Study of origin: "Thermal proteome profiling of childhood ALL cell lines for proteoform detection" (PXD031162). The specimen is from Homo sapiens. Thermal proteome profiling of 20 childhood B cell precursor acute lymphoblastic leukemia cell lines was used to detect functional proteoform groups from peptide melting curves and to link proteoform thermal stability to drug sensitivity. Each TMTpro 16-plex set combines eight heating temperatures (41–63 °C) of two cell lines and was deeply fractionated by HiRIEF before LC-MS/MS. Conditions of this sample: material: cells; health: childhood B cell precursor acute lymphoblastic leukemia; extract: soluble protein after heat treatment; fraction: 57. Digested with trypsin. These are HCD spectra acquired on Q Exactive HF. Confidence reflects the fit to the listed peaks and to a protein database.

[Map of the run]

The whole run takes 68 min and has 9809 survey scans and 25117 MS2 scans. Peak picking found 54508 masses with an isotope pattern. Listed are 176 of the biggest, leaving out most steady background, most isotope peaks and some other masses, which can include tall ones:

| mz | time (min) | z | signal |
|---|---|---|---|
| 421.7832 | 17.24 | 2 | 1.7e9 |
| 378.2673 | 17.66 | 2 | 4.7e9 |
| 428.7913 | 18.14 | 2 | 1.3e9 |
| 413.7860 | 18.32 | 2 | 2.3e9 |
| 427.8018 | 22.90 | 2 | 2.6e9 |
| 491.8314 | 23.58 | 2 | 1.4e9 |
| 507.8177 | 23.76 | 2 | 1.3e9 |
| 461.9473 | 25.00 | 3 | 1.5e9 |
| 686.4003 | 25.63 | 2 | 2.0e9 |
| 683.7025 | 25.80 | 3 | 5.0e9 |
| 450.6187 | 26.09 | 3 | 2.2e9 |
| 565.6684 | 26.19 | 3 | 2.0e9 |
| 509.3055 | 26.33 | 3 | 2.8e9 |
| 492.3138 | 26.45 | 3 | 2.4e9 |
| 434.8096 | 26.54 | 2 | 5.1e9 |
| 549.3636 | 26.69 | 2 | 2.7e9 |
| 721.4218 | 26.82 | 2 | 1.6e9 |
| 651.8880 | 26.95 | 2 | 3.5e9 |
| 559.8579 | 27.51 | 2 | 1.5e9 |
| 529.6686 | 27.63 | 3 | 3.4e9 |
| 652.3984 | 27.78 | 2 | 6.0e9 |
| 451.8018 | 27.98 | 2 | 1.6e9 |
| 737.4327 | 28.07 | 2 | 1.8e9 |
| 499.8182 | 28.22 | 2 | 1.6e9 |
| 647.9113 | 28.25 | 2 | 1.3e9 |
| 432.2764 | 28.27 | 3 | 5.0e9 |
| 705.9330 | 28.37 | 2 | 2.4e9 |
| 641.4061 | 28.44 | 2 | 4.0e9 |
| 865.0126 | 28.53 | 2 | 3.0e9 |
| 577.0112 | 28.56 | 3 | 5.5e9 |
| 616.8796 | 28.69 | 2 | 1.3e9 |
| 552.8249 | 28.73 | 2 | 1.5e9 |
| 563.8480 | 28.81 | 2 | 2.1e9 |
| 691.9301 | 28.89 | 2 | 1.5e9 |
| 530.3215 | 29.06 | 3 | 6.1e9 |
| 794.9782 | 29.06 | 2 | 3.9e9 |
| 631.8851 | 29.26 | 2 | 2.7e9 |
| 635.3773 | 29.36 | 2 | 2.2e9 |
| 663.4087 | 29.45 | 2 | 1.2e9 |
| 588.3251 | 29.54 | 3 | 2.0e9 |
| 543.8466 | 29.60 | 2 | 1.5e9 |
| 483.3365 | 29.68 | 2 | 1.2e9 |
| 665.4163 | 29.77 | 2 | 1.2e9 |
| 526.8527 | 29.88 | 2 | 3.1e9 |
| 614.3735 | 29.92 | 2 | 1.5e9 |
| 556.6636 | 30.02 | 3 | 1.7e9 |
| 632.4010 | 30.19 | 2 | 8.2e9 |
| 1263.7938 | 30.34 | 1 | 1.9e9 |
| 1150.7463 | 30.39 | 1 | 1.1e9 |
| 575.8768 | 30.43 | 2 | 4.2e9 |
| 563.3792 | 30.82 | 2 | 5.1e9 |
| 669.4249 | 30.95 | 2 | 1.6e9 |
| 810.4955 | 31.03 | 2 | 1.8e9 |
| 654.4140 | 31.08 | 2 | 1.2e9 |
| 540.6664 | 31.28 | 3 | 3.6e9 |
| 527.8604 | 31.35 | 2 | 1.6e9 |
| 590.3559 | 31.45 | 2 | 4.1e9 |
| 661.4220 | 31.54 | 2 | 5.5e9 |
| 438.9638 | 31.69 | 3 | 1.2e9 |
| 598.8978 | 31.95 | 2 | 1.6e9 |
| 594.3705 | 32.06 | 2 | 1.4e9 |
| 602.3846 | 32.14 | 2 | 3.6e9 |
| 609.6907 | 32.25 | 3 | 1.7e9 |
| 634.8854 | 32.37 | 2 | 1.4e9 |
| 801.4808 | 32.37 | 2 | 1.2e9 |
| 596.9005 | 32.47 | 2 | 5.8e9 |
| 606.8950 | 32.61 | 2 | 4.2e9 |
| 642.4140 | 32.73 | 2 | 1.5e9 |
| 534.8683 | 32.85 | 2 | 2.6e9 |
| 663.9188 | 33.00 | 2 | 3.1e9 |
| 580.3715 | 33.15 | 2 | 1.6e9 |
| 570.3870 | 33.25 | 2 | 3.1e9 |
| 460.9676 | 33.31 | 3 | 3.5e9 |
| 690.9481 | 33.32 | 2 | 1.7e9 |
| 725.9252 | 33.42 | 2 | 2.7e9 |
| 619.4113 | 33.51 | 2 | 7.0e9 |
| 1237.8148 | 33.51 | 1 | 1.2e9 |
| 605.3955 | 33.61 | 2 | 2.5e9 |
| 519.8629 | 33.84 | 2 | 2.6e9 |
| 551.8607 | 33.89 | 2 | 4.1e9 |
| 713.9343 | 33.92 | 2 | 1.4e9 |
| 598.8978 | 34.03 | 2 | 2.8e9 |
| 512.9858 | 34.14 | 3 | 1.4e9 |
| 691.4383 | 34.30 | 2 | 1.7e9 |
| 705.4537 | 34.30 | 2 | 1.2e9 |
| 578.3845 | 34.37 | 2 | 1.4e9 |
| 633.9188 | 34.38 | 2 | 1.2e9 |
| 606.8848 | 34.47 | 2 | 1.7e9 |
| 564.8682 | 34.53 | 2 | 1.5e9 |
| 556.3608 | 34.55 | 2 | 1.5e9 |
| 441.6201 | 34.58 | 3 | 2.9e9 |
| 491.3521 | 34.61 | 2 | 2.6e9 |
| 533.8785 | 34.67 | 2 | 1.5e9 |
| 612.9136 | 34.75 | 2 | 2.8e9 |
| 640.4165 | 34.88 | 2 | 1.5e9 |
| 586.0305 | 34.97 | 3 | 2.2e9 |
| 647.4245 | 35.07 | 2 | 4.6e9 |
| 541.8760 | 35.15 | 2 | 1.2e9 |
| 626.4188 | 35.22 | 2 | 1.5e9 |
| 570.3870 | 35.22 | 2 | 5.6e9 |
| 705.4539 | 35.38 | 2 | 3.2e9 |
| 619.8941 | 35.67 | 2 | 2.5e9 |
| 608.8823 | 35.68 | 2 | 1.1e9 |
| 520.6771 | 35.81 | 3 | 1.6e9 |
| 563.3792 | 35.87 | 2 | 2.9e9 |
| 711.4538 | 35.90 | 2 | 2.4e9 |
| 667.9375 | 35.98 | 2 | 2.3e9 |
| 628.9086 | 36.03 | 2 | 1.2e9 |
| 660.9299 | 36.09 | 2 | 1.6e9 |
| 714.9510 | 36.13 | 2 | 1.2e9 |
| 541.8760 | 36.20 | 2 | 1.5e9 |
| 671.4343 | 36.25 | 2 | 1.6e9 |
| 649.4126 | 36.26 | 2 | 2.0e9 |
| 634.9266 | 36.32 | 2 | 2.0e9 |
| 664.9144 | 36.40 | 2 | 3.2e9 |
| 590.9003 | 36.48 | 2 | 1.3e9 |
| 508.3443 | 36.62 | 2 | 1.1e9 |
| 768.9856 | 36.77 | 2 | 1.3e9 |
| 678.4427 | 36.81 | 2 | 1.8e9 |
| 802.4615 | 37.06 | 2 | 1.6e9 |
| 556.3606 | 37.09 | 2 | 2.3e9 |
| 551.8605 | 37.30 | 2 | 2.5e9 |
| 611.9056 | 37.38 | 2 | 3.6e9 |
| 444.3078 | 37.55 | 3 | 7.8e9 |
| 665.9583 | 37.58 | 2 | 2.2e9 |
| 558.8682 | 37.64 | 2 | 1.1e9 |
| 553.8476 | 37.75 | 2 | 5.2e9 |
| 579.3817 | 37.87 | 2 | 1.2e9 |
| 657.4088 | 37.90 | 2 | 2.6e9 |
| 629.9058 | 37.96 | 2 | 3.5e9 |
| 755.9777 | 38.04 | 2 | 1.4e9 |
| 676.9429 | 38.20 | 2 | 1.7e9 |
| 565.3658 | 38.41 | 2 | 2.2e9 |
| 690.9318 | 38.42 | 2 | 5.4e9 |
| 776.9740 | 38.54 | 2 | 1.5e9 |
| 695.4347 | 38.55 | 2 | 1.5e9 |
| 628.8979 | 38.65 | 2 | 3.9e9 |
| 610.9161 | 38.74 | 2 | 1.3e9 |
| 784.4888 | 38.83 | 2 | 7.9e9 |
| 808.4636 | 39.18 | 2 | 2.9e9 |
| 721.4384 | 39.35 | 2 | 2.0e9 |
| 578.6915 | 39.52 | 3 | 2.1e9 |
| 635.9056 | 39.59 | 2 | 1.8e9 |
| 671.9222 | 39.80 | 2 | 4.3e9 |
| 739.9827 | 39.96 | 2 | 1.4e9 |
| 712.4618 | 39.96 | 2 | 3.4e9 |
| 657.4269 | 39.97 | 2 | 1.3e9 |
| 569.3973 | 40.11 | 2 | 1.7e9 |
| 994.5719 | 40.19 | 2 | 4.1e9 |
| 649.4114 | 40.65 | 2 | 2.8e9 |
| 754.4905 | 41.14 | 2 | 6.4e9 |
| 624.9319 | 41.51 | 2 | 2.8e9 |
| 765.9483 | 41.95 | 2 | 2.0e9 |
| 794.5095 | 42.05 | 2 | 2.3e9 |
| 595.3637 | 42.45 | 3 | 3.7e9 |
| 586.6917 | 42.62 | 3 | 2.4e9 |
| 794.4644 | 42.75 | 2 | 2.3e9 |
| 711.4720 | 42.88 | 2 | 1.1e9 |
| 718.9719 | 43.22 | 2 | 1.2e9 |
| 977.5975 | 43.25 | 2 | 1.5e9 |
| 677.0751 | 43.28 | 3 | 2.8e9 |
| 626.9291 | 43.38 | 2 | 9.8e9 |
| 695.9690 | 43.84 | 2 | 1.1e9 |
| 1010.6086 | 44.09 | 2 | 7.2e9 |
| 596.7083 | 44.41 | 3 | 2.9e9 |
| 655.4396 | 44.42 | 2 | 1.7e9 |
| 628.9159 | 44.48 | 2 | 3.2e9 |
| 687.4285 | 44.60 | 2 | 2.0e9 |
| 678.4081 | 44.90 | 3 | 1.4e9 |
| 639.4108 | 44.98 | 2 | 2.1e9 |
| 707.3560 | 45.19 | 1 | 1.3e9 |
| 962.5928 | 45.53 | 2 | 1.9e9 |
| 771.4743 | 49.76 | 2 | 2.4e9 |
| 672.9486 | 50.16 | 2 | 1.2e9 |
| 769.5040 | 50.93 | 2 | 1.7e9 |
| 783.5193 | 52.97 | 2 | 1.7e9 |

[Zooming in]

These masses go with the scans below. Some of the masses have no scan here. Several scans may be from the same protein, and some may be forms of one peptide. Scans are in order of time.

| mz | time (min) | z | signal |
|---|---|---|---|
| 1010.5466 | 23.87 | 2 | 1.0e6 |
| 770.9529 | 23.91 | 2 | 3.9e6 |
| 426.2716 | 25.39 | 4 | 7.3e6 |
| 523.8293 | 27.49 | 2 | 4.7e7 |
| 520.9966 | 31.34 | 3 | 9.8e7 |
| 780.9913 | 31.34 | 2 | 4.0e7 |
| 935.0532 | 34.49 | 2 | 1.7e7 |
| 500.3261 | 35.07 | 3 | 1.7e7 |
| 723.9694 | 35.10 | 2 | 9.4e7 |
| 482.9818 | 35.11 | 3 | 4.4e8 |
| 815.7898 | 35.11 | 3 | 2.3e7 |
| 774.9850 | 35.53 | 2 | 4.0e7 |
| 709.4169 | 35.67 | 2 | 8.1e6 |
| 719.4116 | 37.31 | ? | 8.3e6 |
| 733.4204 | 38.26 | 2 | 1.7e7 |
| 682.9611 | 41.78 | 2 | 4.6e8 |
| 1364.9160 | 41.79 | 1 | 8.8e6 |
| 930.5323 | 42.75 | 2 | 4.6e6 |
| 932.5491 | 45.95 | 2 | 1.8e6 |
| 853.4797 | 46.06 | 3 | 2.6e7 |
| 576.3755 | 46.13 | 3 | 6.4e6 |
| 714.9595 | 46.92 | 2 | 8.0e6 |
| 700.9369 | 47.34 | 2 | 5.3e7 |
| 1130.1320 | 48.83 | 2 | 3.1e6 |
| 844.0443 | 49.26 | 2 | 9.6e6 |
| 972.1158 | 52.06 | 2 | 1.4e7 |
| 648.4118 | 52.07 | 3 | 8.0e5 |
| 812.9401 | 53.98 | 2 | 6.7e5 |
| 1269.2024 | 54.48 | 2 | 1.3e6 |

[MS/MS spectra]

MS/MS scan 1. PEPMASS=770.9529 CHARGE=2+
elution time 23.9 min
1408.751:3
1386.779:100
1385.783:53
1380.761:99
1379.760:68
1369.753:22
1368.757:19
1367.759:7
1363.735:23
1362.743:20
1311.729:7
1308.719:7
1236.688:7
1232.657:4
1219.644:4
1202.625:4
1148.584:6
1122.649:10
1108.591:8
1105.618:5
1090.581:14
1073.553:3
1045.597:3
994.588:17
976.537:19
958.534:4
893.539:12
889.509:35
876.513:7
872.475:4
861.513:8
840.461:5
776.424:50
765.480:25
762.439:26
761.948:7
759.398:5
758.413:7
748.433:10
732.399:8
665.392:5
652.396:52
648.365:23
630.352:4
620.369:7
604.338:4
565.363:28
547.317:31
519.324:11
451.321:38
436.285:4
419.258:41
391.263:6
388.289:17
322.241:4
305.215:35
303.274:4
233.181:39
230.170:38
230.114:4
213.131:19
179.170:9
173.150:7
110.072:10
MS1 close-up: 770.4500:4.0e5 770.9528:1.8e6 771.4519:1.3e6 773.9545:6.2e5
What it could be:
1. [+304.2071]-NQTQLSNK[+304.2071] (confident, 99%)
Source protein: Serine/threonine-protein kinase 10 (STK10, O94804)
Labelled peaks: 230.114 [QT internal]; 305.215 [cleaved tag]; 391.263 [a1]; 419.258 [b1]; 451.321 [y1]; 519.324 [a2]; 547.317 [b2]; 565.363 [y2]; 620.369 [a3]; 630.352 [b3-H2O]; 648.365 [b3]; 652.396 [y3]; 748.433 [a4]; 758.413 [b4-H2O]; 759.398 [b4-NH3]; 761.948 [parent-H2O++]; 762.439 [parent-NH3++]; 765.480 [y4]; 776.424 [b4]; 861.513 [a5]; 872.475 [b5-NH3]; 876.513 [y5-NH3]; 889.509 [b5]; 893.539 [y5]; 958.534 [b6-H2O]; 976.537 [b6]; 994.588 [y6]; 1073.553 [b7-NH3]; 1090.581 [b7]; 1105.618 [y7-NH3]; 1122.649 [y7]

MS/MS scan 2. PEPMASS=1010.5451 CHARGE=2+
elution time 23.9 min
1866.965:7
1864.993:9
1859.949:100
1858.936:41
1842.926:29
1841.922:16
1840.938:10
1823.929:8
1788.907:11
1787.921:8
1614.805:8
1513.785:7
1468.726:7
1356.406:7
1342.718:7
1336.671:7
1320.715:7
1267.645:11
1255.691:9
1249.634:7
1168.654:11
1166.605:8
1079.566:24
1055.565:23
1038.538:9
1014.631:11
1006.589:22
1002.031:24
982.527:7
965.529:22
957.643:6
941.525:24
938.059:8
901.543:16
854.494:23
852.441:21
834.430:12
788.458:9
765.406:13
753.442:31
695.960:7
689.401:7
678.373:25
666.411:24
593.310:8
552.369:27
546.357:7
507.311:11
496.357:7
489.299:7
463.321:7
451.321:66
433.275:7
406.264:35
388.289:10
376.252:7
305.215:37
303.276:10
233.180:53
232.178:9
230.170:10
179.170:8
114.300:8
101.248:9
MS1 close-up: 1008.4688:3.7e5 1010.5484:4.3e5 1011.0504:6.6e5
What it could be:
1. [+304.2071]-TTGNSSLNSTSNTK[+304.2071] (confident, 99%)
Source protein: Zinc finger RNA-binding protein (ZFR, Q96KR1)
Labelled peaks: 305.215 [cleaved tag]; 406.264 [b1]; 451.321 [y1]; 489.299 [b2-H2O]; 507.311 [b2]; 552.369 [y2]; 666.411 [y3]; 678.373 [b4]; 753.442 [y4]; 765.406 [b5]; 834.430 [b6-H2O]; 852.441 [b6]; 854.494 [y5]; 941.525 [y6]; 965.529 [b7]; 1002.031 [parent-NH3++]; 1038.538 [y7-NH3]; 1055.565 [y7]; 1079.566 [b8]; 1166.605 [b9]; 1168.654 [y8]; 1249.634 [b10-H2O]; 1255.691 [y9]; 1267.645 [b10]; 1336.671 [b11-H2O]; 1342.718 [y10]; 1468.726 [b12]; 1513.785 [y12]

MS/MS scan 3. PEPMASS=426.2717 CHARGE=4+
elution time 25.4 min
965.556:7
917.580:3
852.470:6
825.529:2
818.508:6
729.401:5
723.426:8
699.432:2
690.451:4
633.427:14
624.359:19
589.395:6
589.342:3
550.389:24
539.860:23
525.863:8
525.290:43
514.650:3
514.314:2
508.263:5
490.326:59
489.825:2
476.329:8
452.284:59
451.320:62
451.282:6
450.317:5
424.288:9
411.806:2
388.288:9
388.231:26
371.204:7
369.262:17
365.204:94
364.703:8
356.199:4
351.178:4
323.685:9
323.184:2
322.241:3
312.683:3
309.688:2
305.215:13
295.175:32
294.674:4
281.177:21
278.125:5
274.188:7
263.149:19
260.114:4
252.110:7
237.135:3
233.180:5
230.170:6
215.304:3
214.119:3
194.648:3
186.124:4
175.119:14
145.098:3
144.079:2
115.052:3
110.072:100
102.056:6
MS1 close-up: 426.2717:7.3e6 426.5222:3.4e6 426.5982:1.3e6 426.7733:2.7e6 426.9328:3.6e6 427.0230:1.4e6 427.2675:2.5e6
What it could be:
1. [+304.2071]-K[+304.2071]LEVVHNVR (confident, 99%)
Source protein: Leucine-rich repeat-containing protein 14B (LRRC14B, A6NHZ5)
Labelled peaks: 102.056 [imm. E]; 110.072 [imm. H]; 175.119 [y1]; 186.124 [NV-CO internal]; 214.119 [NV internal]; 237.135 [VH internal]; 252.110 [HN internal]; 263.149 [y4++]; 274.188 [y2]; 305.215 [cleaved tag]; 312.683 [y5++]; 351.178 [VHN internal]; 369.262 [b1++]; 371.204 [y3-NH3]; 388.231 [y3]; 490.326 [b3++]; 508.263 [y4-NH3]; 525.290 [y4]; 539.860 [b4++]; 589.395 [b5++]; 624.359 [y5]; 723.426 [y6]; 852.470 [y7]; 965.556 [y8]

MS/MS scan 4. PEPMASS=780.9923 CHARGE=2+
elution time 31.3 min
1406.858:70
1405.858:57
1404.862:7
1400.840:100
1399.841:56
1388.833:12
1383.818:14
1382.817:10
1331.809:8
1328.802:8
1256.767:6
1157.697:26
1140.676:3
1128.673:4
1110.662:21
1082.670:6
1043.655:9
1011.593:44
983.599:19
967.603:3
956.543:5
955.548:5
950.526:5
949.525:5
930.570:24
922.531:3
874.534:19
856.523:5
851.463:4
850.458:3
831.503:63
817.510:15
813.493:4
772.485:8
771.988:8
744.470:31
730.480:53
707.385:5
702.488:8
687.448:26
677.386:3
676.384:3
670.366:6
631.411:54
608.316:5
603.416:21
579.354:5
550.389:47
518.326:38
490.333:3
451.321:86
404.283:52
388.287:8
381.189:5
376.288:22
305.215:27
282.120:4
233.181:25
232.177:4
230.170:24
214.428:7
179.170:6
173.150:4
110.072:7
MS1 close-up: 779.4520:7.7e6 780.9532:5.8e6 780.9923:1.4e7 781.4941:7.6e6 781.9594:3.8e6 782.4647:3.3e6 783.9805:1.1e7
What it could be:
1. [+304.2071]-VNLVSGHVK[+304.2071] (confident, 99%)
Source protein: DDB1- and CUL4-associated factor 7 (DCAF7, P61962)
Labelled peaks: 110.072 [imm. H]; 282.120 [SGH internal]; 305.215 [cleaved tag]; 376.288 [a1]; 381.189 [VSGH internal]; 404.283 [b1]; 451.321 [y1]; 490.333 [a2]; 518.326 [b2]; 550.389 [y2]; 579.354 [y8++]; 603.416 [a3]; 631.411 [b3]; 687.448 [y3]; 702.488 [a4]; 730.480 [b4]; 744.470 [y4]; 771.988 [parent-H2O++]; 772.485 [parent-NH3++]; 813.493 [y5-H2O]; 817.510 [b5]; 831.503 [y5]; 856.523 [b6-H2O]; 874.534 [b6]; 930.570 [y6]; 983.599 [a7]; 1011.593 [b7]; 1043.655 [y7]; 1082.670 [a8]; 1110.662 [b8]; 1140.676 [y8-NH3]; 1157.697 [y8]

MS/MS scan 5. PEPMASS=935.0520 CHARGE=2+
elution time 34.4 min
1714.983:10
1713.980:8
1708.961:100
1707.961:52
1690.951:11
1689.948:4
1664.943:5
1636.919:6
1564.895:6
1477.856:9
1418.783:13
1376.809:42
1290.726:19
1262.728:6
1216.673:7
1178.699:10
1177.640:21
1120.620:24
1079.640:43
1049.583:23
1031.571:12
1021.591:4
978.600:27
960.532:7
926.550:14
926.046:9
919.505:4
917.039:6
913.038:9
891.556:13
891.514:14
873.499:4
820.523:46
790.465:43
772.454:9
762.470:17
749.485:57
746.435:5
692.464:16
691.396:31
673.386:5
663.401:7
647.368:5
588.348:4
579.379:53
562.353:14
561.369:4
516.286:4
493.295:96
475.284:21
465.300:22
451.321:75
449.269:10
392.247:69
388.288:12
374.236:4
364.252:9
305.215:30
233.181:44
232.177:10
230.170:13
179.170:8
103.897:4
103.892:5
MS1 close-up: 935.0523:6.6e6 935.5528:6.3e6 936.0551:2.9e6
What it could be:
1. [+304.2071]-STPTVTSAAGLQK[+304.2071] (confident, 99%)
Source protein: Protein phosphatase 1 regulatory subunit 12A (PPP1R12A, O14974)
Labelled peaks: 305.215 [cleaved tag]; 364.252 [a1]; 392.247 [b1]; 451.321 [y1]; 465.300 [a2]; 475.284 [b2-H2O]; 493.295 [b2]; 561.369 [y2-H2O]; 562.353 [a3]; 579.379 [y2]; 663.401 [a4]; 673.386 [b4-H2O]; 691.396 [b4]; 692.464 [y3]; 749.485 [y4]; 762.470 [a5]; 772.454 [b5-H2O]; 790.465 [b5]; 820.523 [y5]; 873.499 [b6-H2O]; 891.514 [b6]; 891.556 [y6]; 926.046 [parent-H2O++]; 926.550 [parent-H2O++ isotope]; 960.532 [b7-H2O]; 978.600 [y7]; 1021.591 [a8]; 1031.571 [b8-H2O]; 1049.583 [b8]; 1079.640 [y8]; 1120.620 [b9]; 1177.640 [b10]; 1178.699 [y9]; 1262.728 [y10-NH3]; 1290.726 [b11]; 1376.809 [y11]; 1418.783 [b12]; 1477.856 [y12]

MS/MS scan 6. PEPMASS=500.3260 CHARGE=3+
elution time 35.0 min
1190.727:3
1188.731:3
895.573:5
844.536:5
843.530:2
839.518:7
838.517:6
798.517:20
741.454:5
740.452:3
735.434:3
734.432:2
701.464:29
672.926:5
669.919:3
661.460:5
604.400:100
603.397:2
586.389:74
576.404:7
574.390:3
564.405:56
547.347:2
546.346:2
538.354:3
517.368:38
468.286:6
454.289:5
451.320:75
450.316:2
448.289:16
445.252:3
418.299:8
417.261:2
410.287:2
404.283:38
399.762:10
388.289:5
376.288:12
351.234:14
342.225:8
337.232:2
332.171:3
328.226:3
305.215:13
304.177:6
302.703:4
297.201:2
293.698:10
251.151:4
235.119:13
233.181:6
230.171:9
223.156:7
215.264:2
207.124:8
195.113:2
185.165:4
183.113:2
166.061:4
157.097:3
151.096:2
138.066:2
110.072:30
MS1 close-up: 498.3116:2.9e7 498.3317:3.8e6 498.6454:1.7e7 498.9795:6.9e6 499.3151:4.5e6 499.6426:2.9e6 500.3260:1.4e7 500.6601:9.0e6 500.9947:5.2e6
What it could be:
1. [+304.2071]-VLSPPHIK[+304.2071] (confident, 99%)
Source protein: Ubiquitin-associated protein 1 (UBAP1, Q9NZ09)
Labelled peaks: 110.072 [imm. H]; 195.113 [PP internal]; 207.124 [PH-CO internal]; 223.156 [HI-CO internal]; 235.119 [PH internal]; 251.151 [HI internal]; 305.215 [cleaved tag]; 332.171 [PPH internal]; 351.234 [y3++]; 376.288 [a1]; 399.762 [y4++]; 404.283 [b1]; 448.289 [y5++]; 451.320 [y1]; 468.286 [b6++]; 517.368 [b2]; 564.405 [y2]; 576.404 [a3]; 586.389 [b3-H2O]; 604.400 [b3]; 895.573 [y5]

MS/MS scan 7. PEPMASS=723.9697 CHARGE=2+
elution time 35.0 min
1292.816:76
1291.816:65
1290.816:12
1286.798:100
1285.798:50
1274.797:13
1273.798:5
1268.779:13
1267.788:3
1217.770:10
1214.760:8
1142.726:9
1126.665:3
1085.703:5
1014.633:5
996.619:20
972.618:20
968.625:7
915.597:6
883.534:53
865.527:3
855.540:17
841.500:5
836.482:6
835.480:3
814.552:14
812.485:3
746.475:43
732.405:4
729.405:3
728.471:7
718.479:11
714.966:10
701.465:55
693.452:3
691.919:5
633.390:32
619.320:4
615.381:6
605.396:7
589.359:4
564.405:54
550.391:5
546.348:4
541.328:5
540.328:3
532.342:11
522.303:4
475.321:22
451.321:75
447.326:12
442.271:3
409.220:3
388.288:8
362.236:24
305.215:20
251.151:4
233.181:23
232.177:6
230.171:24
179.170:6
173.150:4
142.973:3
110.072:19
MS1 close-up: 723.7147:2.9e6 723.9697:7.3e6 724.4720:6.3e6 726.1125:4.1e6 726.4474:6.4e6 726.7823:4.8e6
What it could be:
1. [+304.2071]-GIGTLHLK[+304.2071] (confident, 99%)
Source protein: Nuclear pore complex protein Nup50 (NUP50, Q9UKX7)
Labelled peaks: 110.072 [imm. H]; 251.151 [LH internal]; 305.215 [cleaved tag]; 362.236 [b1]; 409.220 [GTLH internal]; 442.271 [b6++]; 447.326 [a2]; 451.321 [y1]; 475.321 [b2]; 532.342 [b3]; 564.405 [y2]; 605.396 [a4]; 615.381 [b4-H2O]; 633.390 [b4]; 701.465 [y3]; 714.966 [parent-H2O++]; 718.479 [a5]; 728.471 [b5-H2O]; 746.475 [b5]; 814.552 [y4]; 855.540 [a6]; 865.527 [b6-H2O]; 883.534 [b6]; 915.597 [y5]; 968.625 [a7]; 972.618 [y6]; 996.619 [b7]; 1085.703 [y7]

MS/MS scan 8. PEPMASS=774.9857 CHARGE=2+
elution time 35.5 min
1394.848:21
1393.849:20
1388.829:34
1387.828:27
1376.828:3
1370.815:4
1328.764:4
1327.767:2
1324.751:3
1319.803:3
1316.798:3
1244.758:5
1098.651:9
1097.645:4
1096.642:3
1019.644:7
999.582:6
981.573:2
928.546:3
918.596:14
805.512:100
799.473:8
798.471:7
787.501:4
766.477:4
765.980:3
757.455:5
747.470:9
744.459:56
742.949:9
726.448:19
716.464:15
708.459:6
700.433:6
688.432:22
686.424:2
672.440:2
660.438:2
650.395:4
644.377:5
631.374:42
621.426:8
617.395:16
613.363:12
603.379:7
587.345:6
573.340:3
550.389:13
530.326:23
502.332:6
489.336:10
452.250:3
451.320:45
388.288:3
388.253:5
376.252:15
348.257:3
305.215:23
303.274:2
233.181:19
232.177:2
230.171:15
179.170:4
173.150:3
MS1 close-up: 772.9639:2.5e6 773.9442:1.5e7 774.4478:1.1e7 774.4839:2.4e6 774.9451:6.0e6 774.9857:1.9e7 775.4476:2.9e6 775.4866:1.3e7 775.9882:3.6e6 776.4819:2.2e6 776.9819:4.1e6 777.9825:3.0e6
What it could be:
1. [+304.2071]-PQTLPSAVK[+304.2071] (confident, 99%)
Source protein: Nuclear inhibitor of protein phosphatase 1 (PPP1R8, Q12972)
Labelled peaks: 305.215 [cleaved tag]; 451.320 [y1]; 502.332 [a2]; 530.326 [b2]; 550.389 [y2]; 603.379 [a3]; 613.363 [b3-H2O]; 621.426 [y3]; 631.374 [b3]; 708.459 [y4]; 716.464 [a4]; 726.448 [b4-H2O]; 744.459 [b4]; 765.980 [parent-H2O++]; 766.477 [parent-NH3++]; 787.501 [y5-H2O]; 805.512 [y5]; 918.596 [y6]; 928.546 [b6]; 981.573 [b7-H2O]; 999.582 [b7]; 1019.644 [y7]; 1098.651 [b8]

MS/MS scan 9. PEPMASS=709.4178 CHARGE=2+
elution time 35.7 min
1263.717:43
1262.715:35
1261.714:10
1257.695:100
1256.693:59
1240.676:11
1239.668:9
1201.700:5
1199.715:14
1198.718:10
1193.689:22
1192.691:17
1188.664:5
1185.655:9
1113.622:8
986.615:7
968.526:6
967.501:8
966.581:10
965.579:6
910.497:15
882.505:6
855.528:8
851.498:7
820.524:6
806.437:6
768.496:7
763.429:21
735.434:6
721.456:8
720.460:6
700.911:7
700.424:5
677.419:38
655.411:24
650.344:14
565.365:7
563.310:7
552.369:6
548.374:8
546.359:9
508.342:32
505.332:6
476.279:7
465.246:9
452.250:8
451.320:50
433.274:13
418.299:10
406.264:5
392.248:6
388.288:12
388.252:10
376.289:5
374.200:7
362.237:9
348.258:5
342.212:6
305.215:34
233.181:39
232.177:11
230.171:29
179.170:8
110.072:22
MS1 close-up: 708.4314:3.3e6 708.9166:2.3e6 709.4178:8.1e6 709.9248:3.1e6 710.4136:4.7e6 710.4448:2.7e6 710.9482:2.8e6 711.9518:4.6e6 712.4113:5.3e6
What it could be:
1. [+304.2071]-GNSSLFGK[+304.2071] (confident, 99%)
Source protein: Nuclear pore complex protein Nup50 (NUP50, Q9UKX7)
Labelled peaks: 305.215 [cleaved tag]; 362.237 [b1]; 451.320 [y1]; 476.279 [b2]; 508.342 [y2]; 563.310 [b3]; 650.344 [b4]; 655.411 [y3]; 700.911 [parent-NH3++]; 735.434 [a5]; 763.429 [b5]; 768.496 [y4]; 855.528 [y5]; 882.505 [a6]; 910.497 [b6]

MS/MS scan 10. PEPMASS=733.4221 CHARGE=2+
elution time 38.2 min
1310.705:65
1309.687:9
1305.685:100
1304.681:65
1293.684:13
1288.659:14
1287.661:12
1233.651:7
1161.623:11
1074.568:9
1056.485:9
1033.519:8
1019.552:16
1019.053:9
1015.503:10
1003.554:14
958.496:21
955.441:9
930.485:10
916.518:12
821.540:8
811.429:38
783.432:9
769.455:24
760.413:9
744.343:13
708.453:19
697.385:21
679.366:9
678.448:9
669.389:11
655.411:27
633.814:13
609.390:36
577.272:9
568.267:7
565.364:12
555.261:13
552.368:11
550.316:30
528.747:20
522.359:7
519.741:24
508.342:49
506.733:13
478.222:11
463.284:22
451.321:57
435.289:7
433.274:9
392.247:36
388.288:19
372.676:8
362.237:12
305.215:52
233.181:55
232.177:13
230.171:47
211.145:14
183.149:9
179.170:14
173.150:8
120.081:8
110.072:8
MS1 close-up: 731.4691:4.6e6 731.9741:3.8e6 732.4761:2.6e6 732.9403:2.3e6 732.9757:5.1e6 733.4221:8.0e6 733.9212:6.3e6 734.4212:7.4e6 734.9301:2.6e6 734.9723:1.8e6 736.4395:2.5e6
What it could be:
1. [+304.2071]-SASFNFGK[+304.2071] (confident, 99%)
Source protein: Nuclear pore complex protein Nup50 (NUP50, Q9UKX7)
Labelled peaks: 120.081 [imm. F]; 305.215 [cleaved tag]; 392.247 [b1]; 435.289 [a2]; 451.321 [y1]; 463.284 [b2]; 508.342 [y2]; 550.316 [b3]; 655.411 [y3]; 669.389 [a4]; 697.385 [b4]; 769.455 [y4]; 783.432 [a5]; 811.429 [b5]; 916.518 [y5]; 958.496 [b6]; 1003.554 [y6]

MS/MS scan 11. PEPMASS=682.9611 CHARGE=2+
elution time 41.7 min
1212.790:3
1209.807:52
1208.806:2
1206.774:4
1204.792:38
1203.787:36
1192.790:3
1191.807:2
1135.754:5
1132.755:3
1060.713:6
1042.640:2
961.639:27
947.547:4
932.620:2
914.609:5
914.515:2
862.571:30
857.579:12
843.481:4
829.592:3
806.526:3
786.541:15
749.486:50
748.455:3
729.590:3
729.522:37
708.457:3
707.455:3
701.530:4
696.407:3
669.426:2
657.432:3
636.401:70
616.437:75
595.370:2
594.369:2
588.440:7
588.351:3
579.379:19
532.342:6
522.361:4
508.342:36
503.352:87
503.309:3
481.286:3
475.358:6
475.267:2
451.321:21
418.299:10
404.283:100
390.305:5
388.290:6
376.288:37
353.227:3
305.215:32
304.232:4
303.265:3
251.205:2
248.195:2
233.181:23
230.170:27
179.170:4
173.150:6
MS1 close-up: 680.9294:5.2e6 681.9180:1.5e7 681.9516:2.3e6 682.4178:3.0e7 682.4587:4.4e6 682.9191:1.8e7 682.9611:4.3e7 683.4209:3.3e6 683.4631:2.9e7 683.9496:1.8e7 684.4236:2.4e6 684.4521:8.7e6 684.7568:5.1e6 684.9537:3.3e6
What it could be:
1. [+304.2071]-VVIIGAGK[+304.2071] (confident, 99%)
Source protein: Neutral alpha-glucosidase AB (GANAB, Q14697)
Labelled peaks: 305.215 [cleaved tag]; 376.288 [a1]; 404.283 [b1]; 451.321 [y1]; 475.358 [a2]; 503.352 [b2]; 508.342 [y2]; 579.379 [y3]; 588.440 [a3]; 616.437 [b3]; 636.401 [y4]; 701.530 [a4]; 729.522 [b4]; 749.486 [y5]; 786.541 [b5]; 857.579 [b6]; 862.571 [y6]; 914.609 [b7]; 961.639 [y7]

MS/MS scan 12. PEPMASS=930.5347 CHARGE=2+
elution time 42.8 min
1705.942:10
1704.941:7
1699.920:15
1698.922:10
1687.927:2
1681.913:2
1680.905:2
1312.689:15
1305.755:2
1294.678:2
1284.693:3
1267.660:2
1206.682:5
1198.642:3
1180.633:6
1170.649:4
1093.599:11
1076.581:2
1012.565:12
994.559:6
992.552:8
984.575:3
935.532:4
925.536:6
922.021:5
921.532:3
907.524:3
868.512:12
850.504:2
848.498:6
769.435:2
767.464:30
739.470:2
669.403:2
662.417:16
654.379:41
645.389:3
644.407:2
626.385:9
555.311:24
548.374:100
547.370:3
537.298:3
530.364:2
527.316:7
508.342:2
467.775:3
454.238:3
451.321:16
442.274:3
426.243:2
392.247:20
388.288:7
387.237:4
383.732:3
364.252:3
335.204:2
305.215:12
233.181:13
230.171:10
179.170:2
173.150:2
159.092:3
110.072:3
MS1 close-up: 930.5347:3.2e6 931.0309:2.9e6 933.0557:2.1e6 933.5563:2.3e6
What it could be:
1. [+304.2071]-SYVITGSWNPK[+304.2071] (confident, 99%)
Source protein: Rab GTPase-activating protein 1 (RABGAP1, Q9Y3P9)
Labelled peaks: 159.092 [imm. W]; 305.215 [cleaved tag]; 364.252 [a1]; 392.247 [b1]; 451.321 [y1]; 527.316 [a2]; 530.364 [y2-H2O]; 537.298 [b2-H2O]; 548.374 [y2]; 555.311 [b2]; 626.385 [a3]; 644.407 [y3-H2O]; 645.389 [y3-NH3]; 654.379 [b3]; 662.417 [y3]; 739.470 [a4]; 767.464 [b4]; 848.498 [y4]; 850.504 [b5-H2O]; 868.512 [b5]; 907.524 [b6-H2O]; 921.532 [parent-H2O++]; 922.021 [parent-NH3++]; 925.536 [b6]; 935.532 [y5]; 984.575 [a7]; 992.552 [y6]; 994.559 [b7-H2O]; 1012.565 [b7]; 1076.581 [y7-NH3]; 1093.599 [y7]; 1170.649 [a8]; 1180.633 [b8-H2O]; 1198.642 [b8]; 1206.682 [y8]; 1284.693 [a9]; 1294.678 [b9-H2O]; 1305.755 [y9]; 1312.689 [b9]

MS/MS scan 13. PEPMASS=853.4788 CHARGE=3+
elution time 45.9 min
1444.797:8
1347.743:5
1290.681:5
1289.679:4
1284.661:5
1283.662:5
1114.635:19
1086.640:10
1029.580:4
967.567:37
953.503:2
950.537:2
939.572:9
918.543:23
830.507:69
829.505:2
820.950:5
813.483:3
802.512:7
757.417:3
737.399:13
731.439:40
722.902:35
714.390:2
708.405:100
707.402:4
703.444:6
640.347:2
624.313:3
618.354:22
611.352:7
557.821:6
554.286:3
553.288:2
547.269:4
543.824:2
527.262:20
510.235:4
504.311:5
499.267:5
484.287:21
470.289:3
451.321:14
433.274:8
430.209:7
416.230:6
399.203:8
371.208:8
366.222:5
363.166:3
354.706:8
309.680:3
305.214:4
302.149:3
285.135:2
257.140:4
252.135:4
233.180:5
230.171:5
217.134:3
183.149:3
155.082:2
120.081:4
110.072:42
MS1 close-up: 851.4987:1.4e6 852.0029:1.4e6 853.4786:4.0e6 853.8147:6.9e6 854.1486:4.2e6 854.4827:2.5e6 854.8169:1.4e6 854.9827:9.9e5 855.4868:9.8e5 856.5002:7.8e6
What it could be:
1. [+304.2071]-QANLVHFPPGFQPIPC[+57.0215]K[+304.2071] (confident, 99%)
Source protein: Signal recognition particle subunit SRP68 (SRP68, Q9UHB9)
Labelled peaks: 110.072 [imm. H]; 120.081 [imm. F]; 155.082 [PG internal]; 252.135 [PPG internal]; 257.140 [HF-CO internal]; 285.135 [HF internal]; 302.149 [PGF internal]; 305.214 [cleaved tag]; 354.706 [y3++]; 399.203 [FPPG internal]; 430.209 [PGFQ internal]; 433.274 [b1]; 451.321 [y1]; 484.287 [b6++]; 504.311 [b2]; 527.262 [PPGFQ internal]; 557.821 [b7++]; 611.352 [y2]; 618.354 [b3]; 624.313 [PPGFQP internal]; 640.347 [PGFQPI internal]; 703.444 [a4]; 708.405 [y3]; 714.390 [y10-NH3++]; 722.902 [y10++]; 731.439 [b4]; 802.512 [a5]; 813.483 [b5-NH3]; 820.950 [b12++]; 830.507 [b5]; 918.543 [y5]; 939.572 [a6]; 950.537 [b6-NH3]; 967.567 [b6]; 1029.580 [y6-NH3]; 1086.640 [a7]; 1114.635 [b7]; 1347.743 [y9]; 1444.797 [y10]

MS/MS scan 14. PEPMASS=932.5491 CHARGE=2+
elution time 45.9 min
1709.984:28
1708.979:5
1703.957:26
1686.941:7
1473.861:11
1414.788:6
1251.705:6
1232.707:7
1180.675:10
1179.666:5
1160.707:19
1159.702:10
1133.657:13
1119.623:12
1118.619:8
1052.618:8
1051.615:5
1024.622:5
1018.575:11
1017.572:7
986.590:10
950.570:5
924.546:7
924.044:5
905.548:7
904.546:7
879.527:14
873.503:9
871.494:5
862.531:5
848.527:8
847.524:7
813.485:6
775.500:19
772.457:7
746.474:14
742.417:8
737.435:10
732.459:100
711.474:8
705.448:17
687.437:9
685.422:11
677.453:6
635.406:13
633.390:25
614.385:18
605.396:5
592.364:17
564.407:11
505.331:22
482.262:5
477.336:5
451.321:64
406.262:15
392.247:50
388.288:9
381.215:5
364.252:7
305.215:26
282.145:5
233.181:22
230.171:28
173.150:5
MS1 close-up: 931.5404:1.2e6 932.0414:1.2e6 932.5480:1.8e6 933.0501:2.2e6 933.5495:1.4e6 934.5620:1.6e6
What it could be:
1. [+304.2071]-SLQLTGFQAYK[+304.2071] (confident, 99%)
Source protein: Vacuolar protein sorting-associated protein 11 homolog (VPS11, Q9H270)
Labelled peaks: 305.215 [cleaved tag]; 364.252 [a1]; 392.247 [b1]; 451.321 [y1]; 477.336 [a2]; 505.331 [b2]; 605.396 [a3]; 614.385 [y2]; 633.390 [b3]; 685.422 [y3]; 746.474 [b4]; 813.485 [y4]; 847.524 [b5]; 904.546 [b6]; 905.548 [b6 isotope]; 1017.572 [y6]; 1051.615 [b7]; 1118.619 [y7]; 1179.666 [b8]; 1232.707 [b9-H2O]

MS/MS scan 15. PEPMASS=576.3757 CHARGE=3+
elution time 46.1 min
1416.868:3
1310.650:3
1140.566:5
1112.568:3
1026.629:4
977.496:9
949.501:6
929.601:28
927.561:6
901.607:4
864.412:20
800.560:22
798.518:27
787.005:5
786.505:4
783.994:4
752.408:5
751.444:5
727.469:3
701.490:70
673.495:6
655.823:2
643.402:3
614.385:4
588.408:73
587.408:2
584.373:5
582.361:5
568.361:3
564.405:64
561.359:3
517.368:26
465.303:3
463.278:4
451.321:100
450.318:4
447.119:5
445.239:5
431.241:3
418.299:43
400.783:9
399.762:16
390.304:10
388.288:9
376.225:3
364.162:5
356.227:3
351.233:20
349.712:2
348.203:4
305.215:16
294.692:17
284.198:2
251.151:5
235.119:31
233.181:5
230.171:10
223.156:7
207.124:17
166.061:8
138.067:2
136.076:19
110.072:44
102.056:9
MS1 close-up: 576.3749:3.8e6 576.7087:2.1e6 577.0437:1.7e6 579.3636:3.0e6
What it could be: unassigned

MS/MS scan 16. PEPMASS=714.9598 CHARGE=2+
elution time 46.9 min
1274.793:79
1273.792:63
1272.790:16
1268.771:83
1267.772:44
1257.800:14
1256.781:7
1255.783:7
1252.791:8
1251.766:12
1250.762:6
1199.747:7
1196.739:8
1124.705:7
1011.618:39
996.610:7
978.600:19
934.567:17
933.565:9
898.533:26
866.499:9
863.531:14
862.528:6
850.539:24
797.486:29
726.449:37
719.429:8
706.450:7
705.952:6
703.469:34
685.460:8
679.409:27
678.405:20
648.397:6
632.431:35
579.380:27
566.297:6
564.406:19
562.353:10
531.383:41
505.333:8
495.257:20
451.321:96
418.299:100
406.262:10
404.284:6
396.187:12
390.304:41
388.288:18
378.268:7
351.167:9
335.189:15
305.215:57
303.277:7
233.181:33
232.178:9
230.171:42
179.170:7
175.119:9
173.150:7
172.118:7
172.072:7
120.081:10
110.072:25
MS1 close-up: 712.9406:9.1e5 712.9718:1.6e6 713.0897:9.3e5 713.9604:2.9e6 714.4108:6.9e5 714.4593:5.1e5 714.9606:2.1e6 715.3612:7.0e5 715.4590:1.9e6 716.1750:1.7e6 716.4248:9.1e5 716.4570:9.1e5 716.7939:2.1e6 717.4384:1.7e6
What it could be:
1. [+304.2071]-ILTAFQK[+304.2071] (confident, 99%)
Source protein: Endoplasmic reticulum resident protein 29 (ERP29, P30040)
Labelled peaks: 120.081 [imm. F]; 305.215 [cleaved tag]; 390.304 [a1]; 418.299 [b1]; 451.321 [y1]; 531.383 [b2]; 562.353 [y2-NH3]; 579.380 [y2]; 632.431 [b3]; 685.460 [b4-H2O]; 703.469 [b4]; 705.952 [parent-H2O++]; 706.450 [parent-NH3++]; 726.449 [y3]; 797.486 [y4]; 850.539 [b5]; 898.533 [y5]; 978.600 [b6]; 1011.618 [y6]

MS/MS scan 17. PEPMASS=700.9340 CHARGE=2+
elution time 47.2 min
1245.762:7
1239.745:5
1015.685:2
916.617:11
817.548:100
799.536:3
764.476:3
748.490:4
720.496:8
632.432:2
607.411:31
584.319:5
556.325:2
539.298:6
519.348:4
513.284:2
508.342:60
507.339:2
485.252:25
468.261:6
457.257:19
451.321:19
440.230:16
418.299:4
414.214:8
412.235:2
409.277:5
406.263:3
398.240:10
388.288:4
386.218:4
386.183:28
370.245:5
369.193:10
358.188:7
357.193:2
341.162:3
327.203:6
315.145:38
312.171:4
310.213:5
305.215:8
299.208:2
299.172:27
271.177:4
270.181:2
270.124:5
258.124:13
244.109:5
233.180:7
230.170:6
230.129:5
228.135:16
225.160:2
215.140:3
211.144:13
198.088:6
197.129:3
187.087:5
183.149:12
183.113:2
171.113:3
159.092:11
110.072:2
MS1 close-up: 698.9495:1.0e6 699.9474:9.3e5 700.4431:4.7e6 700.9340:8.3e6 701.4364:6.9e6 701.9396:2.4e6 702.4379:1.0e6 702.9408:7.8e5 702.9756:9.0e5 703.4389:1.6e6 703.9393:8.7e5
What it could be:
1. AWGAVVPLVGK[+304.2071] (confident, 99%)
Source protein: CYFIP-related Rac1 interactor B (CYRIB, Q9NUQ9)
Labelled peaks: 159.092 [imm. W]; 171.113 [AV internal]; 183.149 [PL-CO internal]; 197.129 [VP internal]; 211.144 [PL internal]; 228.135 [GAV internal]; 230.129 [a2]; 244.109 [WG internal]; 258.124 [b2]; 270.181 [AVV internal]; 305.215 [cleaved tag]; 310.213 [VPL internal]; 315.145 [b3]; 327.203 [GAVV internal]; 358.188 [a4]; 386.183 [b4]; 409.277 [y5++]; 414.214 [WGAV internal]; 451.321 [y1]; 457.257 [a5]; 485.252 [b5]; 508.342 [y2]; 556.325 [a6]; 584.319 [b6]; 607.411 [y3]; 720.496 [y4]; 817.548 [y5]; 916.617 [y6]; 1015.685 [y7]

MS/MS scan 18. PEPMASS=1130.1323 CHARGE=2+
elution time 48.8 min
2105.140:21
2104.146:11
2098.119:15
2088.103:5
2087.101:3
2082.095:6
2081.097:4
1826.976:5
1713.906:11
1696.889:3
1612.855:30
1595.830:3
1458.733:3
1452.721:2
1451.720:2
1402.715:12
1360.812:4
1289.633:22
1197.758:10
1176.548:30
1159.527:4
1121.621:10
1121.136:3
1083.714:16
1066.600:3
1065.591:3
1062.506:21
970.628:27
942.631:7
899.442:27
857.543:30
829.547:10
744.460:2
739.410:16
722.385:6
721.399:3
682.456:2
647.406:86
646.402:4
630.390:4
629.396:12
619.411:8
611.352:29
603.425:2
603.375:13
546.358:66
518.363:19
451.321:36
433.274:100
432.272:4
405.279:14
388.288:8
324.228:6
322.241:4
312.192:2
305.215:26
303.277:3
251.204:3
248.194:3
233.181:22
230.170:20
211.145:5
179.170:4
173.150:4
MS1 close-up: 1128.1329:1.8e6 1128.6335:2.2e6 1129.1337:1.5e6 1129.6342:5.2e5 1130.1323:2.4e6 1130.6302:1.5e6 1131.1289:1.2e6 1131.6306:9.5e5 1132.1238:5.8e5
What it could be:
1. [+304.2071]-QITPLLLNYC[+57.0215]QC[+57.0215]K[+304.2071] (confident, 99%)
Source protein: AH receptor-interacting protein (AIP, O00170)
Labelled peaks: 211.145 [PL internal]; 305.215 [cleaved tag]; 312.192 [ITP internal]; 324.228 [PLL internal]; 405.279 [a1]; 433.274 [b1]; 451.321 [y1]; 518.363 [a2]; 546.358 [b2]; 611.352 [y2]; 619.411 [a3]; 629.396 [b3-H2O]; 647.406 [b3]; 721.399 [y3-H2O]; 722.385 [y3-NH3]; 739.410 [y3]; 744.460 [b4]; 829.547 [a5]; 857.543 [b5]; 899.442 [y4]; 942.631 [a6]; 970.628 [b6]; 1062.506 [y5]; 1083.714 [b7]; 1121.621 [parent-NH3++]; 1159.527 [y6-NH3]; 1176.548 [y6]; 1197.758 [b8]; 1289.633 [y7]; 1360.812 [b9]; 1402.715 [y8]; 1595.830 [y10-NH3]; 1612.855 [y10]; 1696.889 [y11-NH3]; 1713.906 [y11]; 1826.976 [y12]

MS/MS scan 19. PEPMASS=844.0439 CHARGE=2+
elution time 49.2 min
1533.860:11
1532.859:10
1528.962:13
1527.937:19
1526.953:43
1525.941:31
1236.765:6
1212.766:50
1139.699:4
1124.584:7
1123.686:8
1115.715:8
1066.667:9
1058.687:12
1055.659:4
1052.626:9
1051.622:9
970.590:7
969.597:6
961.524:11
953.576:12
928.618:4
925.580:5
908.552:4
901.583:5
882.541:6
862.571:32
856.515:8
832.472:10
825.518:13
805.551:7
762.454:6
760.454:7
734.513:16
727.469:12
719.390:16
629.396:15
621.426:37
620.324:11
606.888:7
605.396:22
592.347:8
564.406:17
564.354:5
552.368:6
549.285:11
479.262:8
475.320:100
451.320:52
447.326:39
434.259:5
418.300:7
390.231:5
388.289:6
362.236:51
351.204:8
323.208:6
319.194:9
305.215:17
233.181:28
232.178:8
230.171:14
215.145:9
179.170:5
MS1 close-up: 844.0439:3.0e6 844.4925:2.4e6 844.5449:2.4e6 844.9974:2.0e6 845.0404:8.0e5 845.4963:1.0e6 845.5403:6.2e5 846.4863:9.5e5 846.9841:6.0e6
What it could be:
1. [+304.2071]-GLPGPVGALGLK[+304.2071] (confident, 99%)
Source protein: Collagen alpha-1(V) chain (COL5A1, P20908)
Labelled peaks: 305.215 [cleaved tag]; 351.204 [PGPV internal]; 362.236 [b1]; 447.326 [a2]; 451.320 [y1]; 475.320 [b2]; 479.262 [PGPVGA internal]; 564.406 [y2]; 606.888 [y10++]; 621.426 [y3]; 629.396 [b4]; 734.513 [y4]; 805.551 [y5]; 825.518 [b6]; 862.571 [y6]; 882.541 [b7]; 925.580 [a8]; 953.576 [b8]; 1058.687 [y8]; 1066.667 [b9]; 1115.715 [y9]; 1123.686 [b10]; 1212.766 [y10]; 1236.765 [b11]
Probably mixed in: [+304.2071]-EDAVLEYLK[+304.2071], 2+, precursor 844.49. Ions: 549.285 [b2]; 620.324 [b3]; 719.390 [b4]; 727.469 [y3]; 832.472 [b5]; 856.515 [y4]; 961.524 [b6]; 969.597 [y5]; 1124.584 [b7]; 1139.699 [y7]

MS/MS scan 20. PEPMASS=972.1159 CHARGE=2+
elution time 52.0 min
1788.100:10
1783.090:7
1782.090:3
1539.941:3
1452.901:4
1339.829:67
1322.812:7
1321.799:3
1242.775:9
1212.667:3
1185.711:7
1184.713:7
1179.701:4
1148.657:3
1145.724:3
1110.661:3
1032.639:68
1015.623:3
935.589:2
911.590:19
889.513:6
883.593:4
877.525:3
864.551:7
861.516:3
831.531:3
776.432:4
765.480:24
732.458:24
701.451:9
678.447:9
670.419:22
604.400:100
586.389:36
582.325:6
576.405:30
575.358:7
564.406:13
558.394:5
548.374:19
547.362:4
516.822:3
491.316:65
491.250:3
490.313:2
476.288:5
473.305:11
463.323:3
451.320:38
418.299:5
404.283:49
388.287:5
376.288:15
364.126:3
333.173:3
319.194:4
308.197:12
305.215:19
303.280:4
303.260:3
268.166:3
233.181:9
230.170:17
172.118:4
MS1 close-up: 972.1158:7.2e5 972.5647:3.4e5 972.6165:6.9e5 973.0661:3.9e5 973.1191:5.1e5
What it could be:
1. [+304.2071]-VSLPPIPAVSNIK[+304.2071] (confident, 99%)
Source protein: Ubiquitin-associated protein 1 (UBAP1, Q9NZ09)
Labelled peaks: 268.166 [PAV internal]; 305.215 [cleaved tag]; 308.197 [LPP internal]; 376.288 [a1]; 404.283 [b1]; 451.320 [y1]; 463.323 [a2]; 473.305 [b2-H2O]; 476.288 [PPIPA internal]; 491.316 [b2]; 516.822 [y7++]; 564.406 [y2]; 575.358 [PPIPAV internal]; 576.405 [a3]; 582.325 [PAVSNI internal]; 586.389 [b3-H2O]; 604.400 [b3]; 670.419 [y10++]; 678.447 [y3]; 701.451 [b4]; 765.480 [y4]; 864.551 [y5]; 883.593 [a6]; 911.590 [b6]; 935.589 [y6]; 1032.639 [y7]; 1145.724 [y8]; 1242.775 [y9]; 1322.812 [y10-NH3]; 1339.829 [y10]; 1452.901 [y11]; 1539.941 [y12]

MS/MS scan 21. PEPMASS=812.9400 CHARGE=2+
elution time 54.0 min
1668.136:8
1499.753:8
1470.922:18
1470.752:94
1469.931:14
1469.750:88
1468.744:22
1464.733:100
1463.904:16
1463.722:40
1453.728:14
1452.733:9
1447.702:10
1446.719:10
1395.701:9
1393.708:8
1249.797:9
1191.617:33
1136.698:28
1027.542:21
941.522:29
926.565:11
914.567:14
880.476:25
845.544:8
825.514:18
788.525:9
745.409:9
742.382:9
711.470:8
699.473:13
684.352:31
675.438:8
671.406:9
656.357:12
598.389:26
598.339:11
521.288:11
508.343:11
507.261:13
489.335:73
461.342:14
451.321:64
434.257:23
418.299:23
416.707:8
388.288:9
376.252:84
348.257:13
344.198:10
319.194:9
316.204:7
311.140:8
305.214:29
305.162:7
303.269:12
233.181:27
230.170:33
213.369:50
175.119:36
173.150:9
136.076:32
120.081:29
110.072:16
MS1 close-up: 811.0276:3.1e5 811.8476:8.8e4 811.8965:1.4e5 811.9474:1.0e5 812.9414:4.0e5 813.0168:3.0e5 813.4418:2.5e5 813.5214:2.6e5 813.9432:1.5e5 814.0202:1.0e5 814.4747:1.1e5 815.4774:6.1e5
What it could be:
1. [+304.2071]-ESYPVFYLFR (likely, 75%)
Source protein: Endoplasmic reticulum resident protein 29 (ERP29, P30040), if the peptide is right
Labelled peaks: 120.081 [imm. F]; 136.076 [imm. Y]; 175.119 [y1]; 305.162 [y2-NH3]; 305.214 [cleaved tag]; 344.198 [PVF internal]; 434.257 [b1]; 507.261 [YPVF internal]; 521.288 [b2]; 598.339 [y4]; 656.357 [a3]; 684.352 [b3]; 745.409 [y5]; 880.476 [b5]; 941.522 [y7]; 1027.542 [b6]; 1191.617 [y9]

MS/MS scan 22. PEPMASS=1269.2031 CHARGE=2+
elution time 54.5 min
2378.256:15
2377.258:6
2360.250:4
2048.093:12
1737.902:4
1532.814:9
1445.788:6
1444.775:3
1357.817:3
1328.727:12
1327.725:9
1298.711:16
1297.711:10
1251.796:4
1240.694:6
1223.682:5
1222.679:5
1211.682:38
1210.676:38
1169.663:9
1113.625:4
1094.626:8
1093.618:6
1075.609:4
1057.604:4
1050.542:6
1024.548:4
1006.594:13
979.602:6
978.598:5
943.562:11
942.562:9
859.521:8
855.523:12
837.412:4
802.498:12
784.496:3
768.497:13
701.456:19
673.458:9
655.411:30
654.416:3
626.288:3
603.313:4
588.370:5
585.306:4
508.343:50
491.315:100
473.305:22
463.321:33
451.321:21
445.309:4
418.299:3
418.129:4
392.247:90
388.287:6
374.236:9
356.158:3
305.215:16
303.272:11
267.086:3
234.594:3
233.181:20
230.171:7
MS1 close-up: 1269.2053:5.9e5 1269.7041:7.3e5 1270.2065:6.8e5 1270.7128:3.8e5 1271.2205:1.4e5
Compared with scan 9, the neutral mass is about 1119.57 Da heavier. The peaks in common include scan 9's y1, y2, y3, y4 and y5.
What it could be:
1. [+304.2071]-SVPLTGFSFSPGNSSLFGK[+304.2071] (confident, 99%)
Source protein: Nuclear pore complex protein Nup50 (NUP50, Q9UKX7)
Labelled peaks: 305.215 [cleaved tag]; 356.158 [SPGN internal]; 392.247 [b1]; 451.321 [y1]; 463.321 [a2]; 473.305 [b2-H2O]; 491.315 [b2]; 508.343 [y2]; 588.370 [b3]; 603.313 [PLTGFS internal]; 655.411 [y3]; 673.458 [a4]; 701.456 [b4]; 768.497 [y4]; 784.496 [b5-H2O]; 802.498 [b5]; 855.523 [y5]; 859.521 [b6]; 942.562 [y6]; 943.562 [y6 isotope]; 978.598 [a7]; 979.602 [a7 isotope]; 1006.594 [b7]; 1075.609 [b8-H2O]; 1093.618 [b8]; 1113.625 [y8]; 1210.676 [y9]; 1211.682 [y9 isotope]; 1222.679 [b9-H2O]; 1223.682 [b9-H2O isotope]; 1240.694 [b9]; 1297.711 [y10]; 1298.711 [y10 isotope]; 1327.725 [b10]; 1328.727 [b10 isotope]; 1444.775 [y11]; 1445.788 [y11 isotope]

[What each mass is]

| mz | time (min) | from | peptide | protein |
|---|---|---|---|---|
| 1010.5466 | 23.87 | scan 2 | [+304.2071]-TTGNSSLNSTSNTK[+304.2071] | ZFR |
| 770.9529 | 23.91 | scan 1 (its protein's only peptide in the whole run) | [+304.2071]-NQTQLSNK[+304.2071] | STK10 (rests on one peptide) |
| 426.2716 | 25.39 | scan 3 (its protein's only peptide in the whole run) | [+304.2071]-K[+304.2071]LEVVHNVR | LRRC14B (rests on one peptide) |
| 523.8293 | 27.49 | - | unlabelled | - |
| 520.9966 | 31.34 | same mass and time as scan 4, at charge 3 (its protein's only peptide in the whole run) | [+304.2071]-VNLVSGHVK[+304.2071] | DCAF7 (rests on one peptide) |
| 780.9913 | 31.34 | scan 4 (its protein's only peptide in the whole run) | [+304.2071]-VNLVSGHVK[+304.2071] | DCAF7 (rests on one peptide) |
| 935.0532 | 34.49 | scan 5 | [+304.2071]-STPTVTSAAGLQK[+304.2071] | PPP1R12A |
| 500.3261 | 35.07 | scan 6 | [+304.2071]-VLSPPHIK[+304.2071] | UBAP1 |
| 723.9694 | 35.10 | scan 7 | [+304.2071]-GIGTLHLK[+304.2071] | NUP50 |
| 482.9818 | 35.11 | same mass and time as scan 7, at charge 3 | [+304.2071]-GIGTLHLK[+304.2071] | NUP50 |
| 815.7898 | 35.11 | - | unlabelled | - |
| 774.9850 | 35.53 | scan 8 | [+304.2071]-PQTLPSAVK[+304.2071] | PPP1R8 |
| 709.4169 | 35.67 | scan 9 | [+304.2071]-GNSSLFGK[+304.2071] | NUP50 |
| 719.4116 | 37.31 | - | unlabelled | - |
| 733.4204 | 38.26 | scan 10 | [+304.2071]-SASFNFGK[+304.2071] | NUP50 |
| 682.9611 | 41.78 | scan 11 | [+304.2071]-VVIIGAGK[+304.2071] | GANAB |
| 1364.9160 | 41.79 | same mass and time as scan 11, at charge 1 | [+304.2071]-VVIIGAGK[+304.2071] | GANAB |
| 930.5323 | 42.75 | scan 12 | [+304.2071]-SYVITGSWNPK[+304.2071] | RABGAP1 |
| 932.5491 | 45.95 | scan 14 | [+304.2071]-SLQLTGFQAYK[+304.2071] | VPS11 |
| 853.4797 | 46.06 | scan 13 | [+304.2071]-QANLVHFPPGFQPIPC[+57.0215]K[+304.2071] | SRP68 |
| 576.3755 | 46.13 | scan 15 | unlabelled | - |
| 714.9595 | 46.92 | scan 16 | [+304.2071]-ILTAFQK[+304.2071] | ERP29 |
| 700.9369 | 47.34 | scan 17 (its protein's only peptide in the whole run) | AWGAVVPLVGK[+304.2071] | CYRIB (rests on one peptide) |
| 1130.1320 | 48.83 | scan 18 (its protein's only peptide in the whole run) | [+304.2071]-QITPLLLNYC[+57.0215]QC[+57.0215]K[+304.2071] | AIP (rests on one peptide) |
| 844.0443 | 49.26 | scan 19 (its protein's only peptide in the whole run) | [+304.2071]-GLPGPVGALGLK[+304.2071] | COL5A1 (rests on one peptide) |
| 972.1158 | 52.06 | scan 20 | [+304.2071]-VSLPPIPAVSNIK[+304.2071] | UBAP1 |
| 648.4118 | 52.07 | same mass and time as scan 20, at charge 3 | [+304.2071]-VSLPPIPAVSNIK[+304.2071] | UBAP1 |
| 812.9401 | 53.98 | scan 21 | [+304.2071]-ESYPVFYLFR (uncertain) | ERP29, if the peptide is right |
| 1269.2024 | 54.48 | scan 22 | [+304.2071]-SVPLTGFSFSPGNSSLFGK[+304.2071] | NUP50 |

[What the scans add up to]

- Scans 6 and 20: 2 peptides of Ubiquitin-associated protein 1 (UBAP1, Q9NZ09). These scans cover residues 144-151 and 252-264 of its 502 residues.
- Scans 7, 9, 10 and 22: 4 peptides of Nuclear pore complex protein Nup50 (NUP50, Q9UKX7). These scans cover residues 268-275, 287-305 and 377-384 of its 468 residues.